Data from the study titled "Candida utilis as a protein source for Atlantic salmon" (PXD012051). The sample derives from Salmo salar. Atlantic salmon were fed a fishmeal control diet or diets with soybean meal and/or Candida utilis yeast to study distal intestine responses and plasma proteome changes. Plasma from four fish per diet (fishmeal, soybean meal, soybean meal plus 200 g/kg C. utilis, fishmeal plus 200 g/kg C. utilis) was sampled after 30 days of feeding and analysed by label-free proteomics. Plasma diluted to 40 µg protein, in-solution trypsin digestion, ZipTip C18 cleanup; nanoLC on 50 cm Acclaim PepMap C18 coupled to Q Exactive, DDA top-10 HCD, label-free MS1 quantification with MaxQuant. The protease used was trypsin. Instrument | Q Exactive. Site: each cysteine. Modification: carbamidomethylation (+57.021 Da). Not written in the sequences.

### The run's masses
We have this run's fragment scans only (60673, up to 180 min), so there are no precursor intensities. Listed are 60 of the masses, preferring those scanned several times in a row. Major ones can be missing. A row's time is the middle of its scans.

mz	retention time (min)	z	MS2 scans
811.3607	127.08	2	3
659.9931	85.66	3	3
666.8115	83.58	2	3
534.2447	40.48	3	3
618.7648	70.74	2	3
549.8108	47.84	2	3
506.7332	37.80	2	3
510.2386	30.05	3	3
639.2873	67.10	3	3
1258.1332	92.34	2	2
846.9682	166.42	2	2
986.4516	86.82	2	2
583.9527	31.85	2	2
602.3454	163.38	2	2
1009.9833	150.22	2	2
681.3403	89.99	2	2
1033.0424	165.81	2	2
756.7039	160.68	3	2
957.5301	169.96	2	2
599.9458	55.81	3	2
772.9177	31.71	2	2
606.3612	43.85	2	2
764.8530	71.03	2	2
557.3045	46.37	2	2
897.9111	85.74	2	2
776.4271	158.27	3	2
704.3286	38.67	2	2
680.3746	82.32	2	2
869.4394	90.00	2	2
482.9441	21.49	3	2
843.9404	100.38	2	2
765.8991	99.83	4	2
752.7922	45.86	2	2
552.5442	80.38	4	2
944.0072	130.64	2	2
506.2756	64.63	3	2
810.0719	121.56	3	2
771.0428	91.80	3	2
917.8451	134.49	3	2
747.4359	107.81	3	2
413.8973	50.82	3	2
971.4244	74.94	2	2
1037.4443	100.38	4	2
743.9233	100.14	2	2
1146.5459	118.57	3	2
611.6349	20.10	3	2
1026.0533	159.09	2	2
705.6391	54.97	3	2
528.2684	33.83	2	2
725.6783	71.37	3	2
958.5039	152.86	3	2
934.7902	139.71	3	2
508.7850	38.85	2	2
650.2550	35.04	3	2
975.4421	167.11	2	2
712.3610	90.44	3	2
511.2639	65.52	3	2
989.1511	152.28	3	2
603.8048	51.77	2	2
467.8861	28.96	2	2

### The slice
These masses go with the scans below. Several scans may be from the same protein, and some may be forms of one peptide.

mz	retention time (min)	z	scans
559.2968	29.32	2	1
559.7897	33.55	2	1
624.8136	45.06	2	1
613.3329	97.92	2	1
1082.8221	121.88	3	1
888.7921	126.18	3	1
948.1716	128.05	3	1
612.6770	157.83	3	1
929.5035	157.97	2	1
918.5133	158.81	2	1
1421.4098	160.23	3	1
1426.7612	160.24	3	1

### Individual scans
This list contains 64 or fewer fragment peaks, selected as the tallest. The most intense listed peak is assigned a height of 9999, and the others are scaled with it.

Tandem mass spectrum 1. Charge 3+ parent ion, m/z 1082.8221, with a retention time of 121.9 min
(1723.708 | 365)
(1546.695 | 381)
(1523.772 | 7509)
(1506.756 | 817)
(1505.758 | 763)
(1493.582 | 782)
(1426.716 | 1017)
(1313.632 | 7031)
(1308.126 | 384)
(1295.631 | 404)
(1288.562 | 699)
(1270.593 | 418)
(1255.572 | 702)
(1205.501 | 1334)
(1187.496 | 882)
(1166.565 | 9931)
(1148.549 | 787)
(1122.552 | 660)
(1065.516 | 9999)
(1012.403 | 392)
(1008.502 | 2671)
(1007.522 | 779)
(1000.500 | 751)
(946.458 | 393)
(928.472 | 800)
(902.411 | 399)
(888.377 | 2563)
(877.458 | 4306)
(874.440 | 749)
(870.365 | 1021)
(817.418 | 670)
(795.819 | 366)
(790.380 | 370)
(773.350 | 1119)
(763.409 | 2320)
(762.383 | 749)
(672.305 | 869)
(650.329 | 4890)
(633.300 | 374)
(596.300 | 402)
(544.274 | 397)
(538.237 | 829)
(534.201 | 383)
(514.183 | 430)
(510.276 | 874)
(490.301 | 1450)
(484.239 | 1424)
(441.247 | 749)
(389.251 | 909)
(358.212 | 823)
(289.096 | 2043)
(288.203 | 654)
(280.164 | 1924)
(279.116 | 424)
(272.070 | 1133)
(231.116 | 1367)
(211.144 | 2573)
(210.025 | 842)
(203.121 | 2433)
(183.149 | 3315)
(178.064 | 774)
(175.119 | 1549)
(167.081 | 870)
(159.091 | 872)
Suggested sequence: MVPSIGEGMTDSTECQPLFTGMNICTTLR
Confidence: 0.99
Protein: Apolipoprotein B-100 (apoba, A0A1S3SQ44)
Ions assigned:
ion	m/z
y1	175.119
int. PL-CO	183.149
a2	203.121
int. PL	211.144
b2	231.116
y2	288.203
int. CQ	289.096
int. PLF	358.212
y3	389.251
int. PSIGE	484.239
y4	490.301
b5-H2O	510.276
y5-NH3	633.300
y5	650.329
y13^2	762.383
y6	763.409
y14-H2O^2	817.418
y7	877.458
b9	902.411
y8	1008.502
y9	1065.516
y10-H2O	1148.549
y10	1166.565
b12-H2O	1187.496
b13-H2O	1288.562
y11-H2O	1295.631
y11	1313.632
y12	1426.716
y13-H2O	1505.758
y13-NH3	1506.756
y13	1523.772
b16	1723.708

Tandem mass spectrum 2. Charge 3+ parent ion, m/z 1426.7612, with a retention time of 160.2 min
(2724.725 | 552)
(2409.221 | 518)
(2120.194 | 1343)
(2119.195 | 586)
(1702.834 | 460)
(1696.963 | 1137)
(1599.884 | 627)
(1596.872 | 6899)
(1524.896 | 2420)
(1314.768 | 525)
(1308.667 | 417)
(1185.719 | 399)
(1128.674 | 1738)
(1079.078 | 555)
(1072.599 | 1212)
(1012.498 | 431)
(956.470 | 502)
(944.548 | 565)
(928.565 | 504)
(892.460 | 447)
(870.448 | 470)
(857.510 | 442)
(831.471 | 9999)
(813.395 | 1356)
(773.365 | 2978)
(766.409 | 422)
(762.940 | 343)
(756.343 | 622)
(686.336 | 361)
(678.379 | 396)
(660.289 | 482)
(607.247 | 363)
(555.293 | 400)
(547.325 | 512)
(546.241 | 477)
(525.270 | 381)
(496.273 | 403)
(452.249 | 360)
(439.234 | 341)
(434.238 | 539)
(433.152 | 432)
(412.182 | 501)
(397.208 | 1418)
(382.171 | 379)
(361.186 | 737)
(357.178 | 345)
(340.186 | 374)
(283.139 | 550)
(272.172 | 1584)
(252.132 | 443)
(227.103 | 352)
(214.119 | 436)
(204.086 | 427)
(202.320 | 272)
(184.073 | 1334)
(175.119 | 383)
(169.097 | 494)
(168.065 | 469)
Suggested sequence: SSEELNIPATLSIPAIDVPEIGWM[+15.9949]VPANEIQIPTFTIPR picked at isotope +3
Confidence: 0.75
Also possible: SSEELNIPATLSIPAIDVPEIGW[+15.9949]MVPANEIQIPTFTIPR picked at isotope +3 - 0.05; something else - 0.20
Protein: Apolipoprotein B-100 (apoba, A0A1S3SQ44)
Ions assigned (top candidate):
ion	m/z
int. PA	169.097
y1	175.119
int. PE	227.103
y2	272.172
int. PAN	283.139
int. PEI	340.186
int. ELN	357.178
int. PAID	397.208
int. PANE	412.182
b4	433.152
int. PAIDV	496.273
b5	546.241
b6	660.289
b7-NH3	756.343
b7	773.365
y7	831.471
y8	944.548
y9	1072.599
y10	1185.719
y14	1596.872

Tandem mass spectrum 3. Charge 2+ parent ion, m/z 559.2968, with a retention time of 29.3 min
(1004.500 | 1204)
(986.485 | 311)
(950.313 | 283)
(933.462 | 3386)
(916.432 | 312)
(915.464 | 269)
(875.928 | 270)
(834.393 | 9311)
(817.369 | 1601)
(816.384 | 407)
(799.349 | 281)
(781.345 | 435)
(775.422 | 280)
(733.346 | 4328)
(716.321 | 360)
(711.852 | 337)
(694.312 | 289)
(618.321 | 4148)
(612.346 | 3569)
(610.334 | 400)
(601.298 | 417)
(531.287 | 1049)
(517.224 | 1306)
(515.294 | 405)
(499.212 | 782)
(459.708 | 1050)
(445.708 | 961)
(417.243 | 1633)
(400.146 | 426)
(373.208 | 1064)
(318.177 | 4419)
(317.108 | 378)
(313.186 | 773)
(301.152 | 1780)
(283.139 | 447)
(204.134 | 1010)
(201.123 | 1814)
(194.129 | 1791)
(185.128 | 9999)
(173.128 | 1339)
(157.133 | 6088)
Suggested sequence: LAVTDSNVNGK
Confidence: 0.99
Protein: Apolipoprotein B-100 (apoba, A0A1S3SQ44)
Ions assigned:
ion	m/z
a2	157.133
int. VT-CO	173.128
b2	185.128
int. VT	201.123
y2	204.134
y3-NH3	301.152
int. DSN	317.108
y3	318.177
y4	417.243
y5	531.287
y6-NH3	601.298
y6	618.321
y7-NH3	716.321
y7	733.346
y8-H2O	816.384
y8-NH3	817.369
y8	834.393
y9-NH3	916.432
y9	933.462
y10-H2O	986.485
y10	1004.500

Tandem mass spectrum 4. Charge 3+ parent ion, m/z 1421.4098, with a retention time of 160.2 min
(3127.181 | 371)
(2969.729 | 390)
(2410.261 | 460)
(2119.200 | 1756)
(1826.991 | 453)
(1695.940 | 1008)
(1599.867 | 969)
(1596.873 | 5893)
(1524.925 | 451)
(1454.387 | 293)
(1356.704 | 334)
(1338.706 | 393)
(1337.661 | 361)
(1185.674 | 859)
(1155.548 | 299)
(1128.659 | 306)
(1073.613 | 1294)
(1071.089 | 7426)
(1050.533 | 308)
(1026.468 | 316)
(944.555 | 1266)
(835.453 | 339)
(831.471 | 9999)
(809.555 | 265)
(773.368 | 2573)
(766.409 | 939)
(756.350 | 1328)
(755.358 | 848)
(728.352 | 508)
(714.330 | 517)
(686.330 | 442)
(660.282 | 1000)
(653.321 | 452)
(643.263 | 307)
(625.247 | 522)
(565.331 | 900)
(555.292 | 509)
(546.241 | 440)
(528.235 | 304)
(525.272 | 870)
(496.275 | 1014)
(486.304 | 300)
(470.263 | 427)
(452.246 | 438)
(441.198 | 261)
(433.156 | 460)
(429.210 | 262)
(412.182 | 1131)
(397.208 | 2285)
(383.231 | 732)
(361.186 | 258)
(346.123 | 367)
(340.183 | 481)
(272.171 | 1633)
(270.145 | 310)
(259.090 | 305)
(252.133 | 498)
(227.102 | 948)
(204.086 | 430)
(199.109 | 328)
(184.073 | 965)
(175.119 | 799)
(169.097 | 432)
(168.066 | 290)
Suggested sequence: SSEELNIPATLSIPAIDVPEIGWMVPANEIQIPTFTIPR picked at isotope +3
Confidence: 0.90
Protein: Apolipoprotein B-100 (apoba, A0A1S3SQ44)
Ions assigned:
ion	m/z
int. PA	169.097
y1	175.119
int. PT	199.109
int. PE	227.102
int. PAT-H2O	252.133
int. EE	259.090
int. PAT	270.145
y2	272.171
int. SEE	346.123
int. IPAT	383.231
int. PAID	397.208
int. PANE	412.182
b4	433.156
int. DVPE	441.198
int. ELNI	470.263
y4	486.304
int. PAIDV	496.275
b5-H2O	528.235
b5	546.241
int. PANEIQ	653.321
b6	660.282
int. PEIGWM	714.330
b7-H2O	755.358
b7	773.368
y7	831.471
y8	944.555
y14	1596.873
y15	1695.940
y16	1826.991

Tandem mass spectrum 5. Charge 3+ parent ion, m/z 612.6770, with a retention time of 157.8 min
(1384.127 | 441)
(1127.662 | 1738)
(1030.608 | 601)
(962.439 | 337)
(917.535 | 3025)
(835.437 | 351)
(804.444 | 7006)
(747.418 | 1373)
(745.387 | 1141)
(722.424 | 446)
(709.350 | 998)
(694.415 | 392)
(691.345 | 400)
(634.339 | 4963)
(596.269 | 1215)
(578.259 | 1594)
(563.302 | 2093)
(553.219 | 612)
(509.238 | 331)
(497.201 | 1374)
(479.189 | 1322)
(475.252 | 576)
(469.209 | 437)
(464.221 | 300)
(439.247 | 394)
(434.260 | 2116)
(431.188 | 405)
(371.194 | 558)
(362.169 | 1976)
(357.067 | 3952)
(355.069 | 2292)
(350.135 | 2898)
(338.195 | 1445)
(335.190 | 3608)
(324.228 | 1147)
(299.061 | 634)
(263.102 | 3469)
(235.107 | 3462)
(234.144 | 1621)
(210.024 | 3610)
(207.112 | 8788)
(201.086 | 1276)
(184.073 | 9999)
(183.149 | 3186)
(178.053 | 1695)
Suggested sequence: SFDFVLPLLGLAEVTSK
Confidence: 0.99
Protein: Apolipoprotein B-100 (apoba, A0A1S3SQ44)
Ions assigned:
ion	m/z
int. AE	201.086
a2	207.112
y2	234.144
b2	235.107
int. FD	263.102
int. LPL	324.228
y3	335.190
b3	350.135
int. DFV	362.169
int. GLAE	371.194
y4	434.260
a4	469.209
int. DFVL	475.252
b4-H2O	479.189
b4	497.201
int. FDFV	509.238
y5	563.302
b5-H2O	578.259
b5	596.269
y6	634.339
b6-H2O	691.345
b6	709.350
y7	747.418
y8	804.444
y9	917.535
y10	1030.608
y11	1127.662

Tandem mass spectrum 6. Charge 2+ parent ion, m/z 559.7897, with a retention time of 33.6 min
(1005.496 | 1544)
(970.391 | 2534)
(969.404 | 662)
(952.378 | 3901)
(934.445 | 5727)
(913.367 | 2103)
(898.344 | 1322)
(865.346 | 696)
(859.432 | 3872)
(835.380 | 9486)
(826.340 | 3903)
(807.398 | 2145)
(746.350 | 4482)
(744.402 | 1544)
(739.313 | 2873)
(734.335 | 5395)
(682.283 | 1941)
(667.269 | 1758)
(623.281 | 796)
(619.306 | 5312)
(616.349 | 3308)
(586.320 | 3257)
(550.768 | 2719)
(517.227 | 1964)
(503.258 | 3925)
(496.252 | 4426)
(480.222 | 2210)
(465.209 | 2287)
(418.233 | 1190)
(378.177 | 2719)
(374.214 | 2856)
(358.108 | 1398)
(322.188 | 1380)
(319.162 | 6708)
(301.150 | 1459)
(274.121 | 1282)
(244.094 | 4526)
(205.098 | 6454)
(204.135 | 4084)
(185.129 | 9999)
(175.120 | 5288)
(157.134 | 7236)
Compared with scan 3, the neutral mass is about 0.99 Da heavier. The peaks in common include scan 3's b2 and y2. Moved by the same mass: that scan's y3 to 319.162, y4 to 418.233, y6 to 619.306, y7 to 734.335, y8 to 835.380.
Suggested sequence: LAVTDSNVN[+0.9840]GK
Confidence: 0.99
Protein: Apolipoprotein B-100 (apoba, A0A1S3SQ44)
Ions assigned:
ion	m/z
a2	157.134
b2	185.129
y2	204.135
y6-H2O^2	301.150
y3	319.162
y4	418.233
y6	619.306
y7	734.335
y8	835.380
y9	934.445
y10	1005.496

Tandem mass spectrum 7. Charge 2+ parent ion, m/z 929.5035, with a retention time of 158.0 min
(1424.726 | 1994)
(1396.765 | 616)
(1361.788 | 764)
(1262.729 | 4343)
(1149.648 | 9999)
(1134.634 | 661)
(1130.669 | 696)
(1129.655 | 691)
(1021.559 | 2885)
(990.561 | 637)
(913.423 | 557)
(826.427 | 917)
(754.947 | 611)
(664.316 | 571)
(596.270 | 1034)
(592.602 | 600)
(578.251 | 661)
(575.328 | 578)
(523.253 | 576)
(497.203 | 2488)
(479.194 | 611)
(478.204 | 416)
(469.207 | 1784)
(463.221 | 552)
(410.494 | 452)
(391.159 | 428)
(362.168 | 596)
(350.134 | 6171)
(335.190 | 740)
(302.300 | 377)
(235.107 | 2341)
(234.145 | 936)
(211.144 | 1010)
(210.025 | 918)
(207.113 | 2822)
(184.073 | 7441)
Compared with scan 5, the neutral mass is about 21.98 Da heavier. Shared peaks include scan 5's b2, b3, b4, b5, y2 and y3. Shifted by that mass: scan 5's y8 to 826.427, y11 to 1149.648.
Suggested sequence: SFDFVLPLLGLAEVTSK and a sodium ion in place of a proton (+21.982 Da), position not fixed by the fragments
Confidence: 0.90
Protein: Apolipoprotein B-100 (apoba, A0A1S3SQ44)
Ions assigned:
ion	m/z
a2	207.113
int. LP	211.144
y2	234.145
b2	235.107
y3	335.190
b3	350.134
int. DFV	362.168
a4	469.207
b4-H2O	479.194
b4	497.203
y11^2	575.328
b5	596.270
y8	826.427
y11	1149.648
y12	1262.729
y13	1361.788

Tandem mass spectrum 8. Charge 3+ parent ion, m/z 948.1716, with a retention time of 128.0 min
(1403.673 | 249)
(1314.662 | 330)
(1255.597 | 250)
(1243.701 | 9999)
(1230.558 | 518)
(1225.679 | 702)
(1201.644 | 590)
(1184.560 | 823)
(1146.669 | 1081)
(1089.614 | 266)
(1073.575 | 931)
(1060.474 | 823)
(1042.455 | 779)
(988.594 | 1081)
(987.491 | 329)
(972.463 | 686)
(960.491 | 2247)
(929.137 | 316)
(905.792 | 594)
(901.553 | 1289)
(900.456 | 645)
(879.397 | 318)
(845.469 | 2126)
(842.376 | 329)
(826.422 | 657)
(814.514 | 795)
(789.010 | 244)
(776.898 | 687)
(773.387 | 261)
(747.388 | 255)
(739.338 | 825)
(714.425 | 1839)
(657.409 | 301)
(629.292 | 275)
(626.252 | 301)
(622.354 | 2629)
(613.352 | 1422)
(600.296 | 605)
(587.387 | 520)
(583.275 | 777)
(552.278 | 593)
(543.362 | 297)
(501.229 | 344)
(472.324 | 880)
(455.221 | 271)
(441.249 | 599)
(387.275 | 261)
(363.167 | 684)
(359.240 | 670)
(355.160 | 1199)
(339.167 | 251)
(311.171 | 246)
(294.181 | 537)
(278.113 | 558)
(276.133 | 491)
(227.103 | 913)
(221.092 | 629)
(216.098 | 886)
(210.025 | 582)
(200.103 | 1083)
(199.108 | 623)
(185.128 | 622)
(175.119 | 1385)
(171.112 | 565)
Suggested sequence: NTDGLVMQLETAVNIPGTSSVQTVIVR
Confidence: 0.99
Protein: Apolipoprotein B-100 (apoba, A0A1S3SQ44)
Ions assigned:
ion	m/z
int. GL	171.112
y1	175.119
b2	216.098
y3	387.275
b5	501.229
b6-NH3	583.275
y5	587.387
b6	600.296
y12-H2O^2	613.352
y12^2	622.354
y7	814.514
b8-NH3	842.376
y8	901.553
b9	972.463
y9	988.594
y10	1089.614
y11	1146.669
b11-H2O	1184.560
y12-H2O	1225.679
y12	1243.701
b12-H2O	1255.597

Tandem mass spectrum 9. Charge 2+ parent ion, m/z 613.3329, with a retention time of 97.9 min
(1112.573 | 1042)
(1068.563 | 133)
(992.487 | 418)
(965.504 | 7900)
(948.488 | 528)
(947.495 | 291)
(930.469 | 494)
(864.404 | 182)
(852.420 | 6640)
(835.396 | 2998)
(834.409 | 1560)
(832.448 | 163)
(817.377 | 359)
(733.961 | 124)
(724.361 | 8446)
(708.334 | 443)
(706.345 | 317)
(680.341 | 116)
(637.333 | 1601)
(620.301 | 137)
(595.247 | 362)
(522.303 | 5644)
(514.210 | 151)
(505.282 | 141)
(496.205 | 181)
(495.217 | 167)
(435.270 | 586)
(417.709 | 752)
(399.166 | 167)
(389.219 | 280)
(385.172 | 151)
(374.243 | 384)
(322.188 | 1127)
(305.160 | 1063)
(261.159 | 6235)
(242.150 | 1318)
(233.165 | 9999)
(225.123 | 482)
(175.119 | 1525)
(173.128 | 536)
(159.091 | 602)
Suggested sequence: LFLQSDSLFR
Confidence: 0.99
Protein: Apolipoprotein B-100 (apoba, A0A1S3SQ44)
Ions assigned:
ion	m/z
y1	175.119
a2	233.165
int. LQ	242.150
b2	261.159
y2-NH3	305.160
y2	322.188
b3	374.243
int. FLQ	389.219
y7-H2O^2	417.709
y3	435.270
y4-NH3	505.282
y4	522.303
y5-NH3	620.301
y5	637.333
y6-H2O	706.345
y6	724.361
y7-H2O	834.409
y7-NH3	835.396
y7	852.420
y8-H2O	947.495
y8	965.504
y9	1112.573

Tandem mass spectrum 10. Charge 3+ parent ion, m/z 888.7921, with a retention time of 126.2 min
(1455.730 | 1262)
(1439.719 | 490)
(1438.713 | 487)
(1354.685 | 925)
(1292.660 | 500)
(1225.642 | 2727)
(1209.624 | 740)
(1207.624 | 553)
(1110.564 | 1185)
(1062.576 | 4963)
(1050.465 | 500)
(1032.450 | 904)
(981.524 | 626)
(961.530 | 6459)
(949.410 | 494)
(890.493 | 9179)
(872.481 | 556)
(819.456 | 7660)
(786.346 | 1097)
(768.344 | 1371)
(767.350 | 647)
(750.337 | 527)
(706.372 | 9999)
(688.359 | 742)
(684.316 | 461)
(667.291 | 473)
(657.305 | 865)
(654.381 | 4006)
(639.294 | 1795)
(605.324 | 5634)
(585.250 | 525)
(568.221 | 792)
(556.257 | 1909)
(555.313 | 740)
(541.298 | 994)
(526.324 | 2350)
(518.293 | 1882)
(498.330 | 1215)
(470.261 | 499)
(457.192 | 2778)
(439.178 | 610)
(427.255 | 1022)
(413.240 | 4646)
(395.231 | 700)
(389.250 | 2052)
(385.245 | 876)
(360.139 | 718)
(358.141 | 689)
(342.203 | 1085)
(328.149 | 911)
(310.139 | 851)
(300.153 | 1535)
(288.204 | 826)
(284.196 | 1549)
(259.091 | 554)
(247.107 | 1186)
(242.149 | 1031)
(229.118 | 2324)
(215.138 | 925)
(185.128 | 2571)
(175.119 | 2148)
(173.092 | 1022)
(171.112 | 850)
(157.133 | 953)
Suggested sequence: LAVEIQPTEEVTEYTAAITSETLR
Confidence: 0.99
Protein: Apolipoprotein B-100 (apoba, A0A1S3SQ44)
Ions assigned:
ion	m/z
a2	157.133
int. AV	171.112
int. TA	173.092
y1	175.119
b2	185.128
int. IT	215.138
int. VE	229.118
int. IQ	242.149
int. EE	259.091
b3	284.196
y2	288.204
int. AVE	300.153
int. PTE-H2O	310.139
int. PTE	328.149
int. VEI	342.203
int. TEE	360.139
a4	385.245
y3	389.250
b4-H2O	395.231
b4	413.240
int. PTEE	457.192
int. VEIQ	470.261
a5	498.330
y4	518.293
b5	526.324
int. PTEEV	556.257
y5	605.324
b6	654.381
int. PTEEVT	657.305
y6-H2O	688.359
y6	706.372
y7	819.456
y8-H2O	872.481
y8	890.493
y9	961.530
b9	981.524
y10	1062.576
b10	1110.564
y11-H2O	1207.624
b11	1209.624
y11	1225.642
b12-H2O	1292.660
y12	1354.685
y13-NH3	1438.713
b13	1439.719
y13	1455.730

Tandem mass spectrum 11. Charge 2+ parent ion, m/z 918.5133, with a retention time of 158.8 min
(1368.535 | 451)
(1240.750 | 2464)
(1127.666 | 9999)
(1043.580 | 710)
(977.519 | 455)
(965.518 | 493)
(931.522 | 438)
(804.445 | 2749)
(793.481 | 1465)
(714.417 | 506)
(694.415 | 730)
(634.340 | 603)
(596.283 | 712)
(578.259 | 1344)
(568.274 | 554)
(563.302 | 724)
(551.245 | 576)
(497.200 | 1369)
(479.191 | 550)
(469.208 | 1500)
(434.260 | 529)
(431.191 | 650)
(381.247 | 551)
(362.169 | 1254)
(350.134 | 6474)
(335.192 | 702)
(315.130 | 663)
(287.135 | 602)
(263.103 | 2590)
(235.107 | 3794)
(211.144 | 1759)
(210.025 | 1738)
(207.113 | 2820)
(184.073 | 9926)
Same neutral mass as scan 5, at another charge. The peaks in common include scan 5's b3, b4, y3, y4, y5, y6, y8 and y11.
Suggested sequence: SFDFVLPLLGLAEVTSK
Confidence: 0.99
Protein: Apolipoprotein B-100 (apoba, A0A1S3SQ44)
Ions assigned:
ion	m/z
a2	207.113
int. LP	211.144
b2	235.107
int. FD	263.103
y3	335.192
b3	350.134
int. DFV	362.169
int. PLLG	381.247
y4	434.260
a4	469.208
b4-H2O	479.191
b4	497.200
y5	563.302
b5-H2O	578.259
y6	634.340
y8	804.445
y11	1127.666
y12	1240.750

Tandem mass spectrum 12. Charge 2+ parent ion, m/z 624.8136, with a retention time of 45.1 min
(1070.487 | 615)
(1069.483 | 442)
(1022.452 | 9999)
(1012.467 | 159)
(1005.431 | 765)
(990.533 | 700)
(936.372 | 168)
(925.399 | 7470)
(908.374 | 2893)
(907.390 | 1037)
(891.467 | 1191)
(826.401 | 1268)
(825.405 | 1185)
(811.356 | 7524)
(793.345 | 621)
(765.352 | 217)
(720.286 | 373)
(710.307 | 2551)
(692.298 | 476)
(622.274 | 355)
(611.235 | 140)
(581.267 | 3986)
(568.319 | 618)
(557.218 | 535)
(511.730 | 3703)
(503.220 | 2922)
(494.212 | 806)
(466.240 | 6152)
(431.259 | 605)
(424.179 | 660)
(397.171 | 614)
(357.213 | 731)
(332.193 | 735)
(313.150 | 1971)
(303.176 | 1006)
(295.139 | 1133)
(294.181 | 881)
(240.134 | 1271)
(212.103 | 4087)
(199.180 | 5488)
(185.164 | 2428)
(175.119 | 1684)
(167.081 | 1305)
Suggested sequence: LIPNTEDYQR
Confidence: 0.99
Protein: Apolipoprotein B-100 (apoba, A0A1S3SQ44)
Ions assigned:
ion	m/z
y1	175.119
a2	199.180
int. PN	212.103
int. PNT-H2O	295.139
y2	303.176
int. PNT	313.150
y3	466.240
y8-NH3^2	503.220
y8^2	511.730
int. PNTED	557.218
y4	581.267
y5-H2O	692.298
y5	710.307
int. PNTEDY	720.286
y6-H2O	793.345
y6	811.356
y7-H2O	907.390
y7-NH3	908.374
y7	925.399
y8-NH3	1005.431
y8	1022.452
Likely co-fragmented peptide: LVQPSQFGGEPCHVQGK, charge 3, m/z 623.31; its peaks: y3 332.193, y4 431.259, y5 568.319, y7 825.405

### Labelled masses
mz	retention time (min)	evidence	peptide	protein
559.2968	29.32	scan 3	LAVTDSNVNGK	apoba
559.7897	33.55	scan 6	LAVTDSNVN[+0.9840]GK	apoba
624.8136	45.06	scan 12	LIPNTEDYQR	apoba
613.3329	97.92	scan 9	LFLQSDSLFR	apoba
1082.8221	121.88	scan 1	MVPSIGEGMTDSTECQPLFTGMNICTTLR	apoba
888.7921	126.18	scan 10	LAVEIQPTEEVTEYTAAITSETLR	apoba
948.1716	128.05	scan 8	NTDGLVMQLETAVNIPGTSSVQTVIVR	apoba
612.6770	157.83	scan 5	SFDFVLPLLGLAEVTSK	apoba
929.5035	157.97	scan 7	SFDFVLPLLGLAEVTSK and a sodium ion in place of a proton (+21.982 Da), position not fixed by the fragments	apoba
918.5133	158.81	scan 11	SFDFVLPLLGLAEVTSK	apoba
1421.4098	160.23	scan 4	SSEELNIPATLSIPAIDVPEIGWMVPANEIQIPTFTIPR picked at isotope +3	apoba
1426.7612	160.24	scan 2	SSEELNIPATLSIPAIDVPEIGWM[+15.9949]VPANEIQIPTFTIPR picked at isotope +3 (site uncertain)	apoba

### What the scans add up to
- Scans 1, 2, 3, 4, 5, 6, 7, 8, 9, 10, 11 and 12: 8 peptides of Apolipoprotein B-100 (apoba, A0A1S3SQ44). These scans cover residues 931-959, 980-1003, 1059-1069, 1123-1149, 1170-1179, 1238-1247 and 1267-1322 of its 4369 residues.